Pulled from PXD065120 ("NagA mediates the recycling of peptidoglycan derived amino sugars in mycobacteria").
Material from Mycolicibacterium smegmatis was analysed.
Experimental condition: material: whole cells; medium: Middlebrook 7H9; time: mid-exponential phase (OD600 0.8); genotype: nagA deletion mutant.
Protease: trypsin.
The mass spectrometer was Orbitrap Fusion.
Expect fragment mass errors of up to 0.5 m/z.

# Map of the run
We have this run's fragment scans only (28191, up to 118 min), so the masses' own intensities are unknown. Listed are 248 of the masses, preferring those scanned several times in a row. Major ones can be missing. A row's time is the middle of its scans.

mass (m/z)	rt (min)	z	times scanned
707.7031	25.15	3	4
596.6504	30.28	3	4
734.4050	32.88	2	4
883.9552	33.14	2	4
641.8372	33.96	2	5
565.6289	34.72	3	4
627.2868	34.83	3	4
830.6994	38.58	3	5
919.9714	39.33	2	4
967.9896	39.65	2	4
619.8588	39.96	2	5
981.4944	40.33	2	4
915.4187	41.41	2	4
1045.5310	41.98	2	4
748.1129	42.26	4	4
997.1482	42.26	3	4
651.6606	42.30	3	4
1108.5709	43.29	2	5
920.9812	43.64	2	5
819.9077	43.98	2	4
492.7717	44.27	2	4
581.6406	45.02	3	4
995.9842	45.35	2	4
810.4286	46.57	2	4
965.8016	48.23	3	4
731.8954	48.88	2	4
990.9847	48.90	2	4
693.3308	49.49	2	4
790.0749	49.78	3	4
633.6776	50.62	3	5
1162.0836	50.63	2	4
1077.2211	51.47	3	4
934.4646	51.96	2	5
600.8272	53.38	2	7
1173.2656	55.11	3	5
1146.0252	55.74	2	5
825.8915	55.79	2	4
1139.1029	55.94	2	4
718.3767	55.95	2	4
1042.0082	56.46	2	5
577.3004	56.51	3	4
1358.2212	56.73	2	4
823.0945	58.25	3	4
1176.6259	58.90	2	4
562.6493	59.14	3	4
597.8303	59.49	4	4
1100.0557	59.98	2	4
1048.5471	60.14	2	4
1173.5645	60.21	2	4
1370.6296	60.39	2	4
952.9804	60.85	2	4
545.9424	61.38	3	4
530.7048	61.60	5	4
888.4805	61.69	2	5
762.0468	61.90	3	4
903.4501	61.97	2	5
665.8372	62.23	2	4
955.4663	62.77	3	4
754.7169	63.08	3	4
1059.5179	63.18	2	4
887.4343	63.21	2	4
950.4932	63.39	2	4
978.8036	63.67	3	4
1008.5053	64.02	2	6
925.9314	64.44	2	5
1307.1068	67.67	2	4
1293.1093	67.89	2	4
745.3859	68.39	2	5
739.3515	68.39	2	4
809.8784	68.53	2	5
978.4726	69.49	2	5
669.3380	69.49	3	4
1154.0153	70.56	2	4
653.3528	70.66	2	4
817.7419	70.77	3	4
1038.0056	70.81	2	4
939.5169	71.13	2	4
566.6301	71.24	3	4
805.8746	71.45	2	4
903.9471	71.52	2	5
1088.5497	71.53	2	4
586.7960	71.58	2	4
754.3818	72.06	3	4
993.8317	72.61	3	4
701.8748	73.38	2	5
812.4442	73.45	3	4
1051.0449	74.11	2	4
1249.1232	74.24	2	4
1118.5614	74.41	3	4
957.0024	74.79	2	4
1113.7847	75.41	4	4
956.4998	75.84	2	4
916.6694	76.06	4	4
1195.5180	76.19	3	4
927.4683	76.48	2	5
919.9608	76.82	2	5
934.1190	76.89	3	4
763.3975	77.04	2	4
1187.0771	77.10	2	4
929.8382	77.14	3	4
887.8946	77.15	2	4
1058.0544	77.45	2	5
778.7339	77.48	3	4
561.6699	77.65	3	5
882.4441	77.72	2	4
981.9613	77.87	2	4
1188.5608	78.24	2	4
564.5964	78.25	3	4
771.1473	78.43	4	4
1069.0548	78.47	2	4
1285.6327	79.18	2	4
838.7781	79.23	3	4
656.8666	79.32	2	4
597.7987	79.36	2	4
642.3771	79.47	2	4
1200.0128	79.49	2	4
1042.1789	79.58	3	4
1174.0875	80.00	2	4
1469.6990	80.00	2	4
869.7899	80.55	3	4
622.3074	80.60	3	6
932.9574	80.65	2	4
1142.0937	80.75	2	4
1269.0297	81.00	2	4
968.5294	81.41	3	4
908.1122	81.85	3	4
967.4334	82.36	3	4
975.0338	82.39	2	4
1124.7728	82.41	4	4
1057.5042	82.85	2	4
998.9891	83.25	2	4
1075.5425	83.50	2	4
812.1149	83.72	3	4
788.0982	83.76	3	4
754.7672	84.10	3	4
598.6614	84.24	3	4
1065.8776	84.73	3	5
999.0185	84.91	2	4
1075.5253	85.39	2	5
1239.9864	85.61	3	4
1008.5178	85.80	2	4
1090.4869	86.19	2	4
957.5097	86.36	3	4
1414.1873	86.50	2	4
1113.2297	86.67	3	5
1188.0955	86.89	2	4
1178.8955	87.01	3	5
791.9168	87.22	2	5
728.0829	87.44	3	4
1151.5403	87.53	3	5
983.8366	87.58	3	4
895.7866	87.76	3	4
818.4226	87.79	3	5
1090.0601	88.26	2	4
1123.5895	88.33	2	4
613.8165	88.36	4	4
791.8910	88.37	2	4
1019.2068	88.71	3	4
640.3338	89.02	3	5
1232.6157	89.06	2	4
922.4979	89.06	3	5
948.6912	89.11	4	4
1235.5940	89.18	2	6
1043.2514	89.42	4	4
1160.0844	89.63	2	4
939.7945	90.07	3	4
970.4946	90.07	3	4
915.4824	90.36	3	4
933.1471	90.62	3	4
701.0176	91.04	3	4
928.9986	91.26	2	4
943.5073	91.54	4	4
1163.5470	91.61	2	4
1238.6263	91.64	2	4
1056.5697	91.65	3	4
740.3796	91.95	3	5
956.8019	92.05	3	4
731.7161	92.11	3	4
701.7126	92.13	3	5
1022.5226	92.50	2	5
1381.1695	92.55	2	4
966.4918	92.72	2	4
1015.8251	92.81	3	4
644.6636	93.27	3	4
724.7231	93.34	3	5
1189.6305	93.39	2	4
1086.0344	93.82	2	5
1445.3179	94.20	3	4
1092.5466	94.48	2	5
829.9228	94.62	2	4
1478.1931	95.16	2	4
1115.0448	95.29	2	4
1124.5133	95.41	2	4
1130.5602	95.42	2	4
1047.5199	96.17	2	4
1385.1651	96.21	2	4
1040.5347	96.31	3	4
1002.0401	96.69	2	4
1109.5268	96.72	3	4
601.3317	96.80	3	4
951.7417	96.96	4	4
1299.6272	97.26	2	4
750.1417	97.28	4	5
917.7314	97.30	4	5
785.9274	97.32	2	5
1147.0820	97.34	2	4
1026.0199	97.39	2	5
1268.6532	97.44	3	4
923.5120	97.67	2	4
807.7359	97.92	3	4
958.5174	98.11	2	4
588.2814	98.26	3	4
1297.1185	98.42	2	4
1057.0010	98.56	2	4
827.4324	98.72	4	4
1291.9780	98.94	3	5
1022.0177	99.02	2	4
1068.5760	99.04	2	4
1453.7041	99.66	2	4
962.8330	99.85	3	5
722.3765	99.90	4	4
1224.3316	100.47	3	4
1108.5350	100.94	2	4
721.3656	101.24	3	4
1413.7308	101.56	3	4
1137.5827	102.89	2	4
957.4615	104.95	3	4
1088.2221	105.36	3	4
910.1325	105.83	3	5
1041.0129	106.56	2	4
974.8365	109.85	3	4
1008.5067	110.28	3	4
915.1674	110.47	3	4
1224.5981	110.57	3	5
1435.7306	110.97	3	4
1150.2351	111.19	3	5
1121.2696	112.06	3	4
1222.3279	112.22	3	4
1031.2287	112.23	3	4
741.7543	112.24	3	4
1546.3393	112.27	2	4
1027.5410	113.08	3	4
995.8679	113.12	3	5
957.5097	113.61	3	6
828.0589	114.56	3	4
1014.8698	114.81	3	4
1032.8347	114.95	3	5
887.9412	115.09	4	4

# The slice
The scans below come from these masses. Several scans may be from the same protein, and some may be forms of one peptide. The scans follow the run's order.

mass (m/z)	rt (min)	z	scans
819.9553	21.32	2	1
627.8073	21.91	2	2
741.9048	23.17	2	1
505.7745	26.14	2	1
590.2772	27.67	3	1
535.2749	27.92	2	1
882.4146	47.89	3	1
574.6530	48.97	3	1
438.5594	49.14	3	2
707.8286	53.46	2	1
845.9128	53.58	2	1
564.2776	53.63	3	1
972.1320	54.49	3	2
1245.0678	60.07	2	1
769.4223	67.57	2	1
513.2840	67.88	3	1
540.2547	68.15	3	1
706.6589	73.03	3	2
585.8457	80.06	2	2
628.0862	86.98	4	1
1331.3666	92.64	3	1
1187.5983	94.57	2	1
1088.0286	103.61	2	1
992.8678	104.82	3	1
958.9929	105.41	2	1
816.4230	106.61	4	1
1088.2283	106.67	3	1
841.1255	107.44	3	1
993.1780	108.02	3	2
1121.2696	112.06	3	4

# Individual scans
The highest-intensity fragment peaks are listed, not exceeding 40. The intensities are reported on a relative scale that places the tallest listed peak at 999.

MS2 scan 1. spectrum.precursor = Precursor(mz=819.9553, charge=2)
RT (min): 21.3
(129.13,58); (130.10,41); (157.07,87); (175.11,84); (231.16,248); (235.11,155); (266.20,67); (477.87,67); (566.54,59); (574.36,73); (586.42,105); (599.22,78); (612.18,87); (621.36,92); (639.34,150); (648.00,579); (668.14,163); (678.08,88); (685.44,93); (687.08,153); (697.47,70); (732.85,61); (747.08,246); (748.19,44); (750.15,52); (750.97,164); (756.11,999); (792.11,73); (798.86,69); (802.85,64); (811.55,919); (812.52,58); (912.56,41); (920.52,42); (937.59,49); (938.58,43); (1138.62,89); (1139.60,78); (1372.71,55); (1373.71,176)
Matches:
  RQAAAASAARPQDVVK	0.90
Protein: Aminopeptidase N (MSMEI_4573, I7FI17)
Peak labels:
b10++ 477.87
b7-NH3 639.34
b13++ 648.00
y14++ 678.08
y6 685.44
b14++ 697.47
b15++ 747.08
y8 912.56
b10-NH3 937.59

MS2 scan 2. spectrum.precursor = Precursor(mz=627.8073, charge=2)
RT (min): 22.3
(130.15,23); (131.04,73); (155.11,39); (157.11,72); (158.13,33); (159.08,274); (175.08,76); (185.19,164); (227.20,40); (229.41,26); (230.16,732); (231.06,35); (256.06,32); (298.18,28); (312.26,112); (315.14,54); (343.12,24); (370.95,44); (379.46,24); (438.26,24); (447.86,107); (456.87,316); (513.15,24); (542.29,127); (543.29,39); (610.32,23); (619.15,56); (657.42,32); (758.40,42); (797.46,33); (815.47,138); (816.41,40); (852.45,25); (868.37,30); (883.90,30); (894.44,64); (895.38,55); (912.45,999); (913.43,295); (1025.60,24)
Matches:
  SAALPGTDTEHR	0.99
Protein: Deoxyguanosinetriphosphate triphosphohydrolase-like protein (dgt, O52199)
Peak labels:
a2 131.04
y1-H2O 157.11
b2 159.08
y1 175.08
b3 230.16
y2 312.26
b4 343.12
y8-H2O++ 447.86
y8++ 456.87
y4 542.29
y4 13C 543.29
y5 657.42
y6 758.40
y7 815.47
y7 13C 816.41
y8-H2O 894.44
y8 912.45
y8 13C 913.43
y9 1025.60

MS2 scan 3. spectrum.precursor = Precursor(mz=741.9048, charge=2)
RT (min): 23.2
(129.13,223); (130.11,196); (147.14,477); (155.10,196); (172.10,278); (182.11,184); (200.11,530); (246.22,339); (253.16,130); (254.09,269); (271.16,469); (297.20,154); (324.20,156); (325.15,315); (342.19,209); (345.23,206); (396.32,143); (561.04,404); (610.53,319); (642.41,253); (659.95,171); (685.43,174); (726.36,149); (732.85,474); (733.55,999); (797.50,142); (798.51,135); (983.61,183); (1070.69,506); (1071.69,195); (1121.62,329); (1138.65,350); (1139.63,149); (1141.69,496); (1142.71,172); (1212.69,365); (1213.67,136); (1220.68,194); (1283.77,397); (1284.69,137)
Matches:
  QAAAASAARPQDVVK	0.99
Protein: Aminopeptidase N (MSMEI_4573, I7FI17)
Peak labels:
y1-H2O 129.13
y1 147.14
a2 172.10
b2-H2O 182.11
b2 200.11
y2 246.22
b3-H2O 253.16
b3-NH3 254.09
b3 271.16
b4-H2O 324.20
b4-NH3 325.15
b4 342.19
y3 345.23
b5-NH3 396.32
b8 or y13++ 642.41
y6 685.43
prec-H2O++ 732.85
y9 983.61
y10 1070.69
y10 13C 1071.69
b12 1138.65
b12 13C 1139.63
y11 1141.69
y11 13C 1142.71
y12 1212.69
y12 13C 1213.67
b13-NH3 1220.68
y13 1283.77
y13 13C 1284.69

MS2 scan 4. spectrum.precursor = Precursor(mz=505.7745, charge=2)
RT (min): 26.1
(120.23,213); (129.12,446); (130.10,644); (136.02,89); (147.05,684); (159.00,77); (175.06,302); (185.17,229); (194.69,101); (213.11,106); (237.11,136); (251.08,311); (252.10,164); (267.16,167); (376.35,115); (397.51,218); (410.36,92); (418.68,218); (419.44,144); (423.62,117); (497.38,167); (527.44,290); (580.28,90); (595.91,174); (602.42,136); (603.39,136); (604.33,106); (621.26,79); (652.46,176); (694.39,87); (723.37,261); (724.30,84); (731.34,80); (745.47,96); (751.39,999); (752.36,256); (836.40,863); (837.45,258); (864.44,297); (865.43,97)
Matches:
  FFRENGIK	0.98
Protein: Methoxy mycolic acid synthase 1 (MSMEG_0913, A0QQX8)
Peak labels:
y1-H2O 129.12
y1-NH3 130.10
y1 147.05
a2 267.16
b6++ 376.35
b4 580.28
b5 694.39
b6 751.39
b6 13C 752.36
b7 864.44
b7 13C 865.43

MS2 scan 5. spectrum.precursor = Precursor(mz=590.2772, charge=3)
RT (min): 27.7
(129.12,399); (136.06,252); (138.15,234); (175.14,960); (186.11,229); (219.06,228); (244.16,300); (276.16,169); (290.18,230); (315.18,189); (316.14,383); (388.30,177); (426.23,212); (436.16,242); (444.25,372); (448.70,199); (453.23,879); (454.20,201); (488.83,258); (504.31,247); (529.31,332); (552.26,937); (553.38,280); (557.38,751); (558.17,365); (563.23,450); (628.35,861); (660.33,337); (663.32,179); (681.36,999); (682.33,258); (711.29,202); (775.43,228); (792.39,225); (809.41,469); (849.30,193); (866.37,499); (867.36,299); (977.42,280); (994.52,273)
Matches:
  KDEAIAM(ox)QGQEVYDR	0.99
Protein: Methoxy mycolic acid synthase 1 (MSMEG_0913, A0QQX8)
Peak labels:
Imm-Y 136.06
y1 175.14
b2 244.16
y2 290.18
b7++ 388.30
b4-H2O 426.23
y3-NH3 436.16
b4 444.25
y3 453.23
y3 13C 454.20
y8-H2O++ 488.83
a5 529.31
y4 552.26
y4 13C 553.38
b5 557.38
b6 628.35
y11++ or y5-H2O 663.32
y5 681.36
y5 13C 682.33
b7 775.43
y6-NH3 792.39
y6 809.41
y7 866.37
y7 13C 867.36
y8-NH3 977.42
y8 994.52

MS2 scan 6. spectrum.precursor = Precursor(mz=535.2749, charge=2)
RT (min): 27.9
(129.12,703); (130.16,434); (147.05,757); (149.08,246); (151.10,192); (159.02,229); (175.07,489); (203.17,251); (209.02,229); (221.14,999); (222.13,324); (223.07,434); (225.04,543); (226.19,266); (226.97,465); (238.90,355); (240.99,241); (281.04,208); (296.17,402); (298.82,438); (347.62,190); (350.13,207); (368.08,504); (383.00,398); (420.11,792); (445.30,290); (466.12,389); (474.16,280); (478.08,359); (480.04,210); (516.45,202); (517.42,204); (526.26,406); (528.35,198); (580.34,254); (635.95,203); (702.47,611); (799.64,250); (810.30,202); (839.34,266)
Matches:
  TEHWANALK	0.99
Protein: Ferredoxin reductase (MSMEI_3512, I7FET0)
Peak labels:
y1-H2O 129.12
y1 147.05
Imm-W 159.02
a2 203.17
y4++ 223.07
b3-H2O 350.13
b3 368.08
y7++ 420.11
y4 445.30
y5 516.45
prec-H2O++ 526.26
y6 702.47
b7 810.30
y7 839.34

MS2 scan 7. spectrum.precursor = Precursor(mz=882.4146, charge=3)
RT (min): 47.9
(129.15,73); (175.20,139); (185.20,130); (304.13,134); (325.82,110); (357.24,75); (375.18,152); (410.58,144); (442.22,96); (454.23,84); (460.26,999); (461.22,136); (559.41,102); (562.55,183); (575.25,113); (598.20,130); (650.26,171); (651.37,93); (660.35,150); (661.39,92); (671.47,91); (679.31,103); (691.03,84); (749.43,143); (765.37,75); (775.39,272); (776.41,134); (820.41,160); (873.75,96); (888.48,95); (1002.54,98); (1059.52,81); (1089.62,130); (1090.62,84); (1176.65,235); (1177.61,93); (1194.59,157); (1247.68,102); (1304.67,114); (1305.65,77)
Matches:
  RM(ox)QAM(ox)VASTDAFGASSNIDTVPTSR	0.99
Protein: EthD domain-containing protein (MSMEI_3487, I7FEQ8)
Peak labels:
a1 129.15
y1 175.20
b2 304.13
b5++ 325.82
b6++ 375.18
y4-H2O 442.22
b8++ 454.23
y4 460.26
y4 13C 461.22
y5 559.41
b10++ 562.55
b5 650.26
b5 13C 651.37
y6 660.35
b12++ 671.47
b13-H2O++ 691.03
b6 749.43
y7 775.39
y7 13C 776.41
b7 820.41
y8 888.48
y9 1002.54
y10 1089.62
y10 13C 1090.62
y11 1176.65
y11 13C 1177.61
b11 1194.59
y12 1247.68
y13 1304.67
y13 13C 1305.65

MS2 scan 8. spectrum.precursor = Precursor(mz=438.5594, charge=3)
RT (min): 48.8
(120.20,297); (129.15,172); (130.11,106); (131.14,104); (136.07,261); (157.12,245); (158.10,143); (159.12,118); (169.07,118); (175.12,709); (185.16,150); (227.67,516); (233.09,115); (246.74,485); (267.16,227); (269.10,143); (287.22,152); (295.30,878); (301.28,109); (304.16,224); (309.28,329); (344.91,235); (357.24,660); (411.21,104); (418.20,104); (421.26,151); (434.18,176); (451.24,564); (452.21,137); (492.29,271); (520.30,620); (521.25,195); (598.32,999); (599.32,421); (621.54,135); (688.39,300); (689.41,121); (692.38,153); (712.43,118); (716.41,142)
Matches:
  AERYPVFFER	0.99
Protein: Methoxy mycolic acid synthase 1 (MSMEG_0913, A0QQX8)
Peak labels:
Imm-F 120.20
Imm-Y 136.07
y1-H2O 157.12
y1 175.12
y2 304.16
b5++ 309.28
b3 357.24
y3-NH3 434.18
y3 451.24
y3 13C 452.21
a4 492.29
b4 520.30
b4 13C 521.25
y4 598.32
y4 13C 599.32
b6 716.41

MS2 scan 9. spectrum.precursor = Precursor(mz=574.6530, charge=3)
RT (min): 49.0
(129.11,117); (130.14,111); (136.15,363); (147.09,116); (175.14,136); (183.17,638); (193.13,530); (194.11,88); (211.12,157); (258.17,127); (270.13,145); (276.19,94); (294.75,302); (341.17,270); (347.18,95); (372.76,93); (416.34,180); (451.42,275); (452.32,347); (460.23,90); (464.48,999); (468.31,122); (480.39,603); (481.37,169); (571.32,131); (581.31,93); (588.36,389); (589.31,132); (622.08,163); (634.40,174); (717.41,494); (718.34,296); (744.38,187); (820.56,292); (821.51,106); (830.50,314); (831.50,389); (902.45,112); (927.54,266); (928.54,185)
Matches:
  RLPIPGADASGVHYLR	0.99
Protein: Ferredoxin reductase (MSMEI_3512, I7FET0)
Peak labels:
a1 129.11
Imm-Y 136.15
y1 175.14
b2 270.13
y4++ 294.75
y6++ 372.76
y7++ 416.34
y3 451.42
b4 480.39
b4 13C 481.37
y4-NH3 571.32
y4 588.36
y4 13C 589.31
y12++ 622.08
b6 634.40
y6 744.38
b8 820.56
b8 13C 821.51
y7 831.50
y8 902.45

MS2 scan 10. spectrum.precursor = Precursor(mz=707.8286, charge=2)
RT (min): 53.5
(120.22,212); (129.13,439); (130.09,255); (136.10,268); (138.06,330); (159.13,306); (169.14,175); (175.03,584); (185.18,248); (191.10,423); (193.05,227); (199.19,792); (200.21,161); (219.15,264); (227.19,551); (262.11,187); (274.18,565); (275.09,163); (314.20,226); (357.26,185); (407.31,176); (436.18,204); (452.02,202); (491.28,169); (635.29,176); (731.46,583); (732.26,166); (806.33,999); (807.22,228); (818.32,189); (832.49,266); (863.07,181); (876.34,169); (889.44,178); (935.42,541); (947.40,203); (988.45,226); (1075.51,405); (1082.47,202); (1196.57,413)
Matches:
  AFGGFEGNAQNFR	0.99
Protein: Deoxyguanosinetriphosphate triphosphohydrolase-like protein (dgt, O52199)
Peak labels:
Imm-F 120.22
y1 175.03
a2 191.10
b2 219.15
y3 436.18
y5 635.29
y7 806.33
y7 13C 807.22
y8 935.42
b11-H2O 1075.51
y9 1082.47
y11 1196.57

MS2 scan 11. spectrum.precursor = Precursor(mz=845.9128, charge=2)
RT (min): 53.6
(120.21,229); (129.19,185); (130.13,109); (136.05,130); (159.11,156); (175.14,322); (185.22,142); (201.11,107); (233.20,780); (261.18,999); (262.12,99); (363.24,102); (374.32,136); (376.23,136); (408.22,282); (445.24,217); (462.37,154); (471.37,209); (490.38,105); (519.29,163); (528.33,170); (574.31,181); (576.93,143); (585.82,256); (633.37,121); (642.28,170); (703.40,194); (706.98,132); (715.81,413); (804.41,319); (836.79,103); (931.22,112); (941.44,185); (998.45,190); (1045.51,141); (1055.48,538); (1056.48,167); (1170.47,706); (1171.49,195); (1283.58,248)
Matches:
  FLFIDGGHTEEAAQR	0.99
Protein: Secreted protein (MSMEI_6309, I7FN49)
Peak labels:
y1 175.14
a2 233.20
b2 261.18
y3 374.32
b3 408.22
y4 445.24
y8-H2O++ 462.37
y8++ 471.37
y10-H2O++ 519.29
y10++ 528.33
y5 574.31
y11-H2O++ 576.93
y11++ 585.82
y12-H2O++ 633.37
y12++ 642.28
y6 703.40
y13-H2O++ 706.98
y13++ 715.81
y7 804.41
prec-H2O++ 836.79
y8 941.44
y9 998.45
y10 1055.48
y10 13C 1056.48
y11 1170.47
y11 13C 1171.49
y12 1283.58

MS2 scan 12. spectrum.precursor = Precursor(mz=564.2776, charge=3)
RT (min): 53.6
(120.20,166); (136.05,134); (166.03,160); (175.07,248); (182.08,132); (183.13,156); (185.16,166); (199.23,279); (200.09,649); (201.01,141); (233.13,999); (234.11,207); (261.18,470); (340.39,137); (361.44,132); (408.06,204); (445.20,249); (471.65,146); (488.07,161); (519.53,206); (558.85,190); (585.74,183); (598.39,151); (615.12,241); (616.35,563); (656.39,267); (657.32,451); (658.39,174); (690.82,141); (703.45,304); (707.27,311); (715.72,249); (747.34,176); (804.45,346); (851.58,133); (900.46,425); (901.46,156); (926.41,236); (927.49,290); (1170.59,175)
The same neutral mass as scan 11, in a different charge state and at about the same time. Recurring here: that scan's b3, y1, y4, y6, y7, y11, y11++ and y13++.
Matches:
  FLFIDGGHTEEAAQR	0.99
Protein: Secreted protein (MSMEI_6309, I7FN49)
Peak labels:
Imm-F 120.20
y1 175.07
a2 233.13
b2 261.18
b3 408.06
y4 445.20
y8++ or y13-H2O+++ 471.65
y11++ 585.74
y6 703.45
y13++ 715.72
y7 804.45
y11 1170.59

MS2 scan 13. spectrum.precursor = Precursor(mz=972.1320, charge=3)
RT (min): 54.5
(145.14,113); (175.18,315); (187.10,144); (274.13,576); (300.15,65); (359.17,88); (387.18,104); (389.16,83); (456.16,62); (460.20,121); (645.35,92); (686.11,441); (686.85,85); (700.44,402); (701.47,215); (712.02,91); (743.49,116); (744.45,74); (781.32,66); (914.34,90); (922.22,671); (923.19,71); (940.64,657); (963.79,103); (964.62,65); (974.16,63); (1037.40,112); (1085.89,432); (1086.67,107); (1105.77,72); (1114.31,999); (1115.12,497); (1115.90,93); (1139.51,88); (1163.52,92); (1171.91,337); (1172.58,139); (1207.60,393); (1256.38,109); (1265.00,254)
Matches:
  SGEIDADGPETPFIDAEAQRDPTAAGKR	0.90
Protein: Aminopeptidase N (MSMEI_4573, I7FI17)
Peak labels:
b2 145.14
y1 175.18
b3 274.13
a4 359.17
b4 387.18
y13++ 686.11
y7 700.44
y7 13C 701.47
y14++ 743.49
y22+++ 781.32
b27+++ 914.34
y17++ 922.22
y19++ 1037.40
y20++ 1085.89
y21++ 1114.31
y22++ 1171.91
y24++ 1265.00

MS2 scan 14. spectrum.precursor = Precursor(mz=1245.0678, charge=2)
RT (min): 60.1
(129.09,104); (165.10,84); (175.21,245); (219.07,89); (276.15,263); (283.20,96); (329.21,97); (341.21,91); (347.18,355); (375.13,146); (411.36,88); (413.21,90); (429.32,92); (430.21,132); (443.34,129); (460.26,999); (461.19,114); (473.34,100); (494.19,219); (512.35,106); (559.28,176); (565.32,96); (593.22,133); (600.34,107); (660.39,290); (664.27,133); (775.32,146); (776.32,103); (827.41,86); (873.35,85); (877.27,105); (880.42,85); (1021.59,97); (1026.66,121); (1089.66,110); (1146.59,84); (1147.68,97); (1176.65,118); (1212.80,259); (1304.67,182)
Relative to scan 7, this peptide measures about 156.10 Da lighter. Shared peaks include scan 7's y1, y4, y5, y6, y7, y10, y11 and y13. Moved by the same mass: that scan's b5 to 494.19 (b4 here), b6 to 593.22 (b5 here), b7 to 664.27 (b6 here).
Matches:
  M(ox)QAM(ox)VASTDAFGASSNIDTVPTSR	0.99
Protein: EthD domain-containing protein (MSMEI_3487, I7FEQ8)
Peak labels:
y1 175.21
b2 276.15
b3-H2O 329.21
b3 347.18
y4-NH3 443.34
y4 460.26
y4 13C 461.19
b4 494.19
y5 559.28
a5 565.32
b5 593.22
y6 660.39
b6 664.27
y7 775.32
y10 1089.66
y11 1176.65
y13 1304.67

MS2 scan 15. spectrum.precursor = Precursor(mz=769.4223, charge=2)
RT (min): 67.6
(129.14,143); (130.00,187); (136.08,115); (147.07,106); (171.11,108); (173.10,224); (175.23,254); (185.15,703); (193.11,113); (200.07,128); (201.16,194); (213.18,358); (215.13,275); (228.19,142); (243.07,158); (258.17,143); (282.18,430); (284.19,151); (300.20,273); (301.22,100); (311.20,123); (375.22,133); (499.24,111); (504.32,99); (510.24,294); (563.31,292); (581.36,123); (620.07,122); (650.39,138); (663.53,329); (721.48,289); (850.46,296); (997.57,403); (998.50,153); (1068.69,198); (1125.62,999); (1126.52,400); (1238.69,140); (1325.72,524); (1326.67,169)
Matches:
  IVSIGAFEAFKAER	0.99
Protein: Methoxy mycolic acid synthase 1 (MSMEG_0913, A0QQX8)
Peak labels:
y1 175.23
a2 185.15
b2 213.18
b3-H2O 282.18
b3 300.20
y3 375.22
y8++ 499.24
y10++ 563.31
y11++ 620.07
y5 650.39
y12++ 663.53
y6 721.48
y7 850.46
y8 997.57
y8 13C 998.50
y9 1068.69
y10 1125.62
y10 13C 1126.52
y11 1238.69
y12 1325.72
y12 13C 1326.67

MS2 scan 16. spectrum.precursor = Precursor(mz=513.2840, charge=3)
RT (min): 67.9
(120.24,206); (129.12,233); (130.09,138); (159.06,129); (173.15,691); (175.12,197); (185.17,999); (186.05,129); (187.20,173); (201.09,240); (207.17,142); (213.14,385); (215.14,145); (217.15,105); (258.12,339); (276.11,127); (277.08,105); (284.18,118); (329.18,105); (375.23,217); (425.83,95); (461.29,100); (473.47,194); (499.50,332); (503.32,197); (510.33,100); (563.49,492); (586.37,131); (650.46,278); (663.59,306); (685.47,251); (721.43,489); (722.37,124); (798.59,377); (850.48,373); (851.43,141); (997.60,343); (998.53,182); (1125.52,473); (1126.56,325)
The same neutral mass as scan 15, in a different charge state and at about the same time. Recurring here: scan 15's y5, y6, y7, y8, y8++, y10, y10++ and y12++.
Matches:
  IVSIGAFEAFKAER	0.99
Protein: Methoxy mycolic acid synthase 1 (MSMEG_0913, A0QQX8)
Peak labels:
Imm-F 120.24
y1 175.12
a2 185.17
b4++ 207.17
b2 213.14
y7+++ 284.18
y3 375.23
y7++ 425.83
y8++ 499.50
y4 503.32
y10++ 563.49
y5 650.46
y12++ 663.59
y6 721.43
y6 13C 722.37
y7 850.48
y7 13C 851.43
y8 997.60
y8 13C 998.53
y10 1125.52
y10 13C 1126.56

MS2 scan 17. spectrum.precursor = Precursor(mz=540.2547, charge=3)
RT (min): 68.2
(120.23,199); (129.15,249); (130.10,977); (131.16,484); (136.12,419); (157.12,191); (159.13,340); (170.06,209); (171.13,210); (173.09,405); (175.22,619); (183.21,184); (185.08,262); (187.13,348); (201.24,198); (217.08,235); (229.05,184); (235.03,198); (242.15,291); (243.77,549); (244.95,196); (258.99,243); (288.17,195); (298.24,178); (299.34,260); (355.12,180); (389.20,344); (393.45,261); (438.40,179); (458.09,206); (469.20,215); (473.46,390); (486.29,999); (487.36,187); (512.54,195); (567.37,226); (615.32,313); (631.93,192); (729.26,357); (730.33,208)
Matches:
  LQGWEEFNEPVDR	0.99
Protein: Methoxy mycolic acid synthase 1 (MSMEG_0913, A0QQX8)
Peak labels:
Imm-F 120.23
y1-H2O 157.12
Imm-W 159.13
y1 175.22
b2 242.15
y4++ 243.77
y3 389.20
y4 486.29
y4 13C 487.36
b9++ 567.37
y5 615.32
y6 729.26
y6 13C 730.33

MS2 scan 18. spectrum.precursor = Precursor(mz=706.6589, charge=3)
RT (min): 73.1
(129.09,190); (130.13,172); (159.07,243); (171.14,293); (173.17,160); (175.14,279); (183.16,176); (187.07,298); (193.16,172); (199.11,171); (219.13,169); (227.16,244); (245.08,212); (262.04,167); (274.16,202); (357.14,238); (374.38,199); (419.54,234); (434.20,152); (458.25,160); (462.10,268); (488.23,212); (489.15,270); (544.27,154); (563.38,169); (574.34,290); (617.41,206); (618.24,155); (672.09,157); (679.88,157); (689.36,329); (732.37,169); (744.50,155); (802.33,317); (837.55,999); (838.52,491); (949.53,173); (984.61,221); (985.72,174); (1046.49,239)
Matches:
  SGEIDADGPETPFIDAEAQR	0.90
Protein: Aminopeptidase N (MSMEI_4573, I7FI17)
Peak labels:
y1 175.14
b3 274.16
y3 374.38
y5 574.34
y6 689.36
y7 802.33
y8 949.53
y9 1046.49

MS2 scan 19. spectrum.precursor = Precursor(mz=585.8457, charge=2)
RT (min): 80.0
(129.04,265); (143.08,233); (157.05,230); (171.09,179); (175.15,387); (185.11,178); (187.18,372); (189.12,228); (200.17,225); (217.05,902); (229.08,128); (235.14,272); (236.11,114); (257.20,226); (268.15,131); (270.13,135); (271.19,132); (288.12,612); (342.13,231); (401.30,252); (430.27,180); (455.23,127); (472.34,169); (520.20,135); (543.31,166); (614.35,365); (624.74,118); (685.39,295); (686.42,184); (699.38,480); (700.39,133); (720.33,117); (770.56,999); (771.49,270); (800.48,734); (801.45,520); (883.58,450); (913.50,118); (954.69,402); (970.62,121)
Matches:
  TDALANIALLR	0.99
Protein: EthD domain-containing protein (MSMEI_3487, I7FEQ8)
Peak labels:
y1-H2O 157.05
y1 175.15
a2 189.12
b2 217.05
b3-H2O or y2-H2O 270.13
y2 or b3 288.12
y3 or b4 401.30
y4-NH3 or b5-NH3 455.23
y4 or b5 472.34
y6 or b7 699.38
y7 770.56
y7 13C 771.49
y8 883.58
y9 954.69

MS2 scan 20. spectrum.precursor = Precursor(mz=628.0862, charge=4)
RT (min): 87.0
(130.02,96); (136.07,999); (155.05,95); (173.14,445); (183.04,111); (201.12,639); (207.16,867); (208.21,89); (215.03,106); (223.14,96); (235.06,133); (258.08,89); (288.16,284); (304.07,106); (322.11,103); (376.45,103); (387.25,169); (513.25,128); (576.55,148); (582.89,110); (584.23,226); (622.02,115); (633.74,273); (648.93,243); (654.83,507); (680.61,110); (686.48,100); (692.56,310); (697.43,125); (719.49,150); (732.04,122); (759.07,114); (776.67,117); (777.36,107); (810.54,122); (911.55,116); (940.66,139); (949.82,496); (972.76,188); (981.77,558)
Matches:
  AYSILPDDGRM(ox)LLHTILAHTQK	0.99
Protein: Methoxy mycolic acid synthase 1 (MSMEG_0913, A0QQX8)
Peak labels:
Imm-Y 136.07
a2 207.16
b2 235.06
b3-H2O 304.07
b3 322.11
y4 513.25
y5 584.23
y17+++ 654.83
y18+++ 692.56
y6 697.43
y7 810.54
y8 911.55
y17++ 981.77

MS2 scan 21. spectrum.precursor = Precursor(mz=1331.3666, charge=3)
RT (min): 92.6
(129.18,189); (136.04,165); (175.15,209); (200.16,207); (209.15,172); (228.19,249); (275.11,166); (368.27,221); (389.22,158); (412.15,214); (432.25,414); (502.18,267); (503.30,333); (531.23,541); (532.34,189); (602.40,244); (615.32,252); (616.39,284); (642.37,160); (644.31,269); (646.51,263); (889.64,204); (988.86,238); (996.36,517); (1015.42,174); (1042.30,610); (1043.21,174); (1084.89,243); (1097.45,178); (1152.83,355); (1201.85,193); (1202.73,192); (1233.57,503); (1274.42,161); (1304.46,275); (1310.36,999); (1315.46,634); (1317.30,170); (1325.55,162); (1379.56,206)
Matches:
  M(ox)FHVLTLTYLKPLDVVDQTRPAHVAWLNDEVAAGR	0.90
Protein: YCII-related protein (MSMEI_1008, I7G7V1)
Peak labels:
Imm-Y 136.04
y1 175.15
b3 432.25
a4 503.30
b4 531.23
b4 13C 532.34
y6 602.40
a5 616.39
b5 644.31
y18++ 996.36
y21++ 1152.83
y33+++ 1233.57
y24++ 1315.46
prec-H2O+++ 1325.55
y25++ 1379.56

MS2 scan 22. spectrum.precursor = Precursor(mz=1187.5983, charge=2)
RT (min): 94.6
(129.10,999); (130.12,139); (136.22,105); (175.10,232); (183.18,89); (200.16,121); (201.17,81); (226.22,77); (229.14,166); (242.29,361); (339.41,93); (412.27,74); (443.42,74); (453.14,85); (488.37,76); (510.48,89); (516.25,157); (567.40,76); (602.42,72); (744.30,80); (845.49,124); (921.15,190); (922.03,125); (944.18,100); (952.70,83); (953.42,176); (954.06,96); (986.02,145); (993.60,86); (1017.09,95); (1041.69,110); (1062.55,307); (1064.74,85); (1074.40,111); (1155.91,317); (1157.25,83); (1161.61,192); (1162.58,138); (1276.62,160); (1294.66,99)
Matches:
  LDLKPGM(ox)TLLDVGC(cam)GWGGALER	0.99
Protein: Methoxy mycolic acid synthase 1 (MSMEG_0913, A0QQX8)
Peak labels:
y1 175.10
b2 229.14
y4 488.37
b5 567.40
y6 602.42
y8 845.49
b18++ or y18-H2O++ 944.18
y19++ 1017.09
y10 1062.55
y20-H2O++ 1064.74
y11 1161.61
y11 13C 1162.58
y12 1276.62
b12-H2O 1294.66

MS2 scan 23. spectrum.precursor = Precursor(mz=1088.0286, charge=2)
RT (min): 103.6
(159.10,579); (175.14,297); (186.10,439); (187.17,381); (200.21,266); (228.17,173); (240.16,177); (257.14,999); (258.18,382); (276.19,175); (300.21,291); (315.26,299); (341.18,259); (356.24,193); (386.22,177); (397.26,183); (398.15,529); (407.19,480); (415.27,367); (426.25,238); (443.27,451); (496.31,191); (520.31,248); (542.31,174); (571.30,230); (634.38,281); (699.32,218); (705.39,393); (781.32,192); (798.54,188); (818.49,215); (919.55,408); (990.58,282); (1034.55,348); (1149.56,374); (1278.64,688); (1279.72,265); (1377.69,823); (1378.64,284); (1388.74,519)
Matches:
  ANAWQQVVEDDTLANIMTR	0.99
Protein: Aminopeptidase N (MSMEI_4573, I7FI17)
Peak labels:
Imm-W 159.10
y1 175.14
b2 186.10
b3-NH3 240.16
b3 257.14
y2 276.19
y3 407.19
a4 415.27
b4-NH3 426.25
b4 443.27
y4 520.31
b5 571.30
y5 634.38
b6 699.32
y6 705.39
b7-NH3 781.32
b7 798.54
y7 818.49
y8 919.55
y9 1034.55
y10 1149.56
y11 1278.64
y11 13C 1279.72
y12 1377.69
y12 13C 1378.64

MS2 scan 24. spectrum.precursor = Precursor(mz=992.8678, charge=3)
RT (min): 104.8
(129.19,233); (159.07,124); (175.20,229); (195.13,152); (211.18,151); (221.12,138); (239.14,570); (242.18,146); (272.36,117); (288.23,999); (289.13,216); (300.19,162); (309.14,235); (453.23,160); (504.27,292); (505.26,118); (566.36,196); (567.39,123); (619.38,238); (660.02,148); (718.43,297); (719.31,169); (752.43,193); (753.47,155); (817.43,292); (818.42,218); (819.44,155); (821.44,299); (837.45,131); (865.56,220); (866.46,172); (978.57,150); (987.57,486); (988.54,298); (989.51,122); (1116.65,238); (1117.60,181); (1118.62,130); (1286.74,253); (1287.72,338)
Matches:
  HTTLLADLLDKDPGSLGLEGLVVDTDLR	0.99
Protein: Aminopeptidase N (MSMEI_4573, I7FI17)
Peak labels:
y1 175.20
a2 211.18
b2-H2O 221.12
b2 239.14
y2 288.23
b4 453.23
y4 504.27
y4 13C 505.26
b5 566.36
y5 619.38
y6 718.43
y6 13C 719.31
b7 752.43
y7 817.43
y16++ 821.44
b8 865.56
b9 978.57
y9 987.57
y9 13C 988.54
y10 1116.65
y10 13C 1117.60
y12 1286.74
b25++ 1287.72

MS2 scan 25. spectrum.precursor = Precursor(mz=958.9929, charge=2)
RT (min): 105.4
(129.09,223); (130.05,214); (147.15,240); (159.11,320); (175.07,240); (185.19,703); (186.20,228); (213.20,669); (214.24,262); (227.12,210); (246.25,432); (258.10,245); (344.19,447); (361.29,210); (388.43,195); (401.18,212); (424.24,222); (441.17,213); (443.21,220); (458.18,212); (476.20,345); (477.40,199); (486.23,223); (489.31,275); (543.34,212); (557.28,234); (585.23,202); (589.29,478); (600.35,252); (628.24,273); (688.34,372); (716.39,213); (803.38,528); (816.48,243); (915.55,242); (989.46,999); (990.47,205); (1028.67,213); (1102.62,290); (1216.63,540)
Matches:
  VLAGM(ox)NVNIWDVLDDVK	0.99
Protein: Ferredoxin reductase (MSMEI_3512, I7FET0)
Peak labels:
y1-H2O 129.09
y1 147.15
Imm-W 159.11
a2 185.19
b2 213.20
y2 246.25
y3-NH3 344.19
y3 361.29
y4-H2O 458.18
y4 476.20
y8-H2O++ 486.23
b6-NH3 585.23
y5 589.29
y6 688.34
y7 803.38
y8 989.46
y8 13C 990.47
y9 1102.62
y10 1216.63

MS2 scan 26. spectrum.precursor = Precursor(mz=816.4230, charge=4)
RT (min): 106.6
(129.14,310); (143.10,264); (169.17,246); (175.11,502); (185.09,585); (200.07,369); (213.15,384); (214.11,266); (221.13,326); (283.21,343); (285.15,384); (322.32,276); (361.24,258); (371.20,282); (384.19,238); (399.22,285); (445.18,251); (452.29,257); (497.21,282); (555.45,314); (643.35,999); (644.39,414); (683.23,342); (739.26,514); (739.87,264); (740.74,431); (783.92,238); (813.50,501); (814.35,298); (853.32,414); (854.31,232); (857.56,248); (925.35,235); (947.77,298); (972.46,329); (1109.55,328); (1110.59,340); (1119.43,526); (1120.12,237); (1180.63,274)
Matches:
  VLADADAAESLAQLGAAAFPSLAHDDLLAAAQR	0.90
Protein: Deoxyguanosinetriphosphate triphosphohydrolase-like protein (dgt, O52199)
Peak labels:
y1 175.11
a2 185.09
b2 213.15
y2-H2O 285.15
a4 371.20
b4 399.22
y4 445.18
b5-H2O 452.29
y10++ 555.45
b16-H2O++ or y14++ 739.87
y8 857.56
b10-H2O 925.35
y19++ 947.77
y9 972.46
y10 1109.55
y11 1180.63

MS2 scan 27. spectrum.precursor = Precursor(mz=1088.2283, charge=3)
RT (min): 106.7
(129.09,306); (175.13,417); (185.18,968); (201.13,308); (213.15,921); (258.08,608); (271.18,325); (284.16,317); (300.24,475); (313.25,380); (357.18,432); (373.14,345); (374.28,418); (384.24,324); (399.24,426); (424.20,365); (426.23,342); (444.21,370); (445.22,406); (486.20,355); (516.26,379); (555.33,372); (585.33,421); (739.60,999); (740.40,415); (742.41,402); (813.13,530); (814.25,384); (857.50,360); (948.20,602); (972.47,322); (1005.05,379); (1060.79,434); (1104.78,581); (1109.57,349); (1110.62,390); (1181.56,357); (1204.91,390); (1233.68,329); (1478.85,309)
Same neutral mass as scan 26, at another charge and at about the same time. Shared peaks include that scan's b2, b4, y1, y4, y8, y9, y10 and y19++.
Matches:
  VLADADAAESLAQLGAAAFPSLAHDDLLAAAQR	0.90
Protein: Deoxyguanosinetriphosphate triphosphohydrolase-like protein (dgt, O52199)
Peak labels:
y1 175.13
a2 185.18
b2 213.15
b3 284.16
y3 374.28
b4 399.24
y4 445.22
y5 516.26
b6 585.33
y7 742.41
y15++ 813.13
y8 857.50
y19++ 948.20
y9 972.47
y10 1109.57

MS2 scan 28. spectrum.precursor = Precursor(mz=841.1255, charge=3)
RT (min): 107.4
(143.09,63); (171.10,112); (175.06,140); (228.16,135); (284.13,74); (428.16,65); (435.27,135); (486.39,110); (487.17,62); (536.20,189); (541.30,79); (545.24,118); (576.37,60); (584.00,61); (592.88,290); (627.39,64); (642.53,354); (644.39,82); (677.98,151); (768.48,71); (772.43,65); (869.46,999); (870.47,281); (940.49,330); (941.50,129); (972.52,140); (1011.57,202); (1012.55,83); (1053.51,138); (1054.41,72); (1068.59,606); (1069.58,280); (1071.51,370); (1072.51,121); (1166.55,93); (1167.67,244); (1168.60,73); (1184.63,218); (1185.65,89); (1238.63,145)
Matches:
  LGDGSTIAADAVLVAVGAAPNIGLAER	0.99
Protein: Ferredoxin reductase (MSMEI_3512, I7FET0)
Peak labels:
a2 143.09
b2 171.10
y1 175.06
y8++ 435.27
y5 545.24
b13-H2O++ 584.00
b13++ 592.88
b14++ 642.53
b7 644.39
b15++ 677.98
b9-H2O 768.48
y7 772.43
y8 869.46
y8 13C 870.47
y9 940.49
y9 13C 941.50
b11 972.52
y10 1011.57
y10 13C 1012.55
b12-H2O 1053.51
b12-H2O 13C 1054.41
y11 1068.59
y11 13C 1069.58
b12 1071.51
b12 13C 1072.51
b13-H2O 1166.55
y12 1167.67
y12 13C 1168.60
b13 1184.63
b13 13C 1185.65
y13 1238.63

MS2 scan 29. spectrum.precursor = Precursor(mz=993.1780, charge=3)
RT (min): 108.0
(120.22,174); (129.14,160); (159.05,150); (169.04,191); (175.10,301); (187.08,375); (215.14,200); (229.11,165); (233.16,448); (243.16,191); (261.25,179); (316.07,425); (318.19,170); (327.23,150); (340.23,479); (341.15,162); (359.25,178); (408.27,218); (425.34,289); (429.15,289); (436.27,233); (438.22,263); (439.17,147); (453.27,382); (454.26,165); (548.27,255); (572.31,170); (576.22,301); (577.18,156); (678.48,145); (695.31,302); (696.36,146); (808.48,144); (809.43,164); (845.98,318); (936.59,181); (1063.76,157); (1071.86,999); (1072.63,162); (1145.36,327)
Matches:
  FIGEEIFPGGQLPAVEDIEKLAADSGFK	0.90
Protein: Methoxy mycolic acid synthase 1 (MSMEG_0913, A0QQX8)
Peak labels:
y1-H2O 129.14
a2 233.16
b2-H2O 243.16
b2 261.25
b3 318.19
b4-H2O 429.15
y4 438.22
a5 548.27
b5 576.22
y7 695.31
y7 13C 696.36
y8 808.48
y9 936.59
y21++ 1071.86
y22++ 1145.36

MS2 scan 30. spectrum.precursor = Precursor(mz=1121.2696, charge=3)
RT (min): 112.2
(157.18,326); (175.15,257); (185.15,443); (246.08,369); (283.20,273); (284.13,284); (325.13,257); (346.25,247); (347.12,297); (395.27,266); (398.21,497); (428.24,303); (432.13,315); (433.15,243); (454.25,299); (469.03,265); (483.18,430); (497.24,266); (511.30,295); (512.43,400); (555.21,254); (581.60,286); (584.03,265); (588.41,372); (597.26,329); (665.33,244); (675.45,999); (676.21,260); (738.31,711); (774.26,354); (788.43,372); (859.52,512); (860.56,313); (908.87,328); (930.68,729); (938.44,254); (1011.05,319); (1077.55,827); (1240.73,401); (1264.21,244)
Matches:
  AIVGGIVQPGQAELLTPFTTQYFAAISGVWAR	0.99
Protein: Aminopeptidase N (MSMEI_4573, I7FI17)
Peak labels:
a2 or y1-H2O 157.18
y1 175.15
b2 185.15
y2 246.08
b3 284.13
b5 398.21
y3 432.13
b6 511.30
y5 588.41
y6 675.45
b8 738.31
b16++ 774.26
y7 788.43
y8 859.52
y8 13C 860.56
y9 930.68
b19-H2O++ or b19-NH3++ 938.44
y10 1077.55
y11 1240.73
y23++ 1264.21

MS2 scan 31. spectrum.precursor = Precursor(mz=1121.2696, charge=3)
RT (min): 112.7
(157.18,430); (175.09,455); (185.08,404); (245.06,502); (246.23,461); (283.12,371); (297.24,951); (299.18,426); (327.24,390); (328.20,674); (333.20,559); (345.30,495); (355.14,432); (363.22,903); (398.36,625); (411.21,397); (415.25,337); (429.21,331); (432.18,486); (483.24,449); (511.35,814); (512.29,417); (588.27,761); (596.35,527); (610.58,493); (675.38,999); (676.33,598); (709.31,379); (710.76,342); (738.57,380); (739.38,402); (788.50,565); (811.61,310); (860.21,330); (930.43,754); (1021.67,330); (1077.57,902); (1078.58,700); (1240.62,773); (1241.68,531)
The same precursor as scan 30. The peaks in common include that scan's y1, y3, y5, y6, y7, y9, y10 and y11.
Matches:
  AIVGGIVQPGQAELLTPFTTQYFAAISGVWAR	0.90
Protein: Aminopeptidase N (MSMEI_4573, I7FI17)
Peak labels:
a2 or y1-H2O 157.18
y1 175.09
b2 185.08
b5 398.36
y3 432.18
b6 511.35
y5 588.27
b7 610.58
y6 675.38
b8 738.57
y7 788.50
y9 930.43
y10 1077.57
y10 13C 1078.58
y11 1240.62
y11 13C 1241.68

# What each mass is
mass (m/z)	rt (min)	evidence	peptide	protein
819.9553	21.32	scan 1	RQAAAASAARPQDVVK	Aminopeptidase N (I7FI17)
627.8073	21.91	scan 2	SAALPGTDTEHR	dgt
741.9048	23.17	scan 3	QAAAASAARPQDVVK	Aminopeptidase N (I7FI17)
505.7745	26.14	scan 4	FFRENGIK	Methoxy mycolic acid synthase 1 (A0QQX8)
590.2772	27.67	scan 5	KDEAIAM(ox)QGQEVYDR	Methoxy mycolic acid synthase 1 (A0QQX8)
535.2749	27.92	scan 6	TEHWANALK	Ferredoxin reductase (I7FET0)
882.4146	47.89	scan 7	RM(ox)QAM(ox)VASTDAFGASSNIDTVPTSR	EthD domain-containing protein (I7FEQ8)
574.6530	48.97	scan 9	RLPIPGADASGVHYLR	Ferredoxin reductase (I7FET0)
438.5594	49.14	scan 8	AERYPVFFER	Methoxy mycolic acid synthase 1 (A0QQX8)
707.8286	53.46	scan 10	AFGGFEGNAQNFR	dgt
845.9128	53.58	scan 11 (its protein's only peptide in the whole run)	FLFIDGGHTEEAAQR	Secreted protein (I7FN49) (rests on one peptide)
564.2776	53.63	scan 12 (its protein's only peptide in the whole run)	FLFIDGGHTEEAAQR	Secreted protein (I7FN49) (rests on one peptide)
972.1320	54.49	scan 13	SGEIDADGPETPFIDAEAQRDPTAAGKR	Aminopeptidase N (I7FI17)
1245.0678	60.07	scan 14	M(ox)QAM(ox)VASTDAFGASSNIDTVPTSR	EthD domain-containing protein (I7FEQ8)
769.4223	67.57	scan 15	IVSIGAFEAFKAER	Methoxy mycolic acid synthase 1 (A0QQX8)
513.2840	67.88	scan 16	IVSIGAFEAFKAER	Methoxy mycolic acid synthase 1 (A0QQX8)
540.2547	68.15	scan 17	LQGWEEFNEPVDR	Methoxy mycolic acid synthase 1 (A0QQX8)
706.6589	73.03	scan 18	SGEIDADGPETPFIDAEAQR	Aminopeptidase N (I7FI17)
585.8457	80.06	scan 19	TDALANIALLR	EthD domain-containing protein (I7FEQ8)
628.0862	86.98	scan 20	AYSILPDDGRM(ox)LLHTILAHTQK	Methoxy mycolic acid synthase 1 (A0QQX8)
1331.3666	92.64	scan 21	M(ox)FHVLTLTYLKPLDVVDQTRPAHVAWLNDEVAAGR	YCII-related protein (I7G7V1)
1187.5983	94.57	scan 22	LDLKPGM(ox)TLLDVGC(cam)GWGGALER	Methoxy mycolic acid synthase 1 (A0QQX8)
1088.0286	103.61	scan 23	ANAWQQVVEDDTLANIMTR	Aminopeptidase N (I7FI17)
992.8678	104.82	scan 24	HTTLLADLLDKDPGSLGLEGLVVDTDLR	Aminopeptidase N (I7FI17)
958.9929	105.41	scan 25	VLAGM(ox)NVNIWDVLDDVK	Ferredoxin reductase (I7FET0)
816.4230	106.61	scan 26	VLADADAAESLAQLGAAAFPSLAHDDLLAAAQR	dgt
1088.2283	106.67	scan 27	VLADADAAESLAQLGAAAFPSLAHDDLLAAAQR	dgt
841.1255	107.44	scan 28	LGDGSTIAADAVLVAVGAAPNIGLAER	Ferredoxin reductase (I7FET0)
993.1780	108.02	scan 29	FIGEEIFPGGQLPAVEDIEKLAADSGFK	Methoxy mycolic acid synthase 1 (A0QQX8)
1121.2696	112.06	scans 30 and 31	AIVGGIVQPGQAELLTPFTTQYFAAISGVWAR	Aminopeptidase N (I7FI17)

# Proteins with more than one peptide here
- Scans 1, 3, 13, 18, 23, 24, 30 and 31: 7 peptides of Aminopeptidase N (MSMEI_4573, I7FI17). These scans cover residues 667-694 and 704-797 of its 860 residues.
- Scans 2, 10, 26 and 27: 3 peptides of Deoxyguanosinetriphosphate triphosphohydrolase-like protein (dgt, O52199). These scans cover residues 24-35, 125-137 and 239-271 of its 428 residues.
- Scans 4, 5, 8, 15, 16, 17, 20, 22 and 29: 8 peptides of Methoxy mycolic acid synthase 1 (MSMEG_0913, A0QQX8). These scans cover residues 63-84, 123-186, 197-224 and 250-264 of its 290 residues.
- Scans 6, 9, 25 and 28: 4 peptides of Ferredoxin reductase (MSMEI_3512, I7FET0). These scans cover residues 116-131, 226-252, 295-303 and 368-384 of its 409 residues.
- Scans 7, 14 and 19: 3 peptides of EthD domain-containing protein (MSMEI_3487, I7FEQ8). These scans cover residues 116-126 and 204-228 of its 247 residues.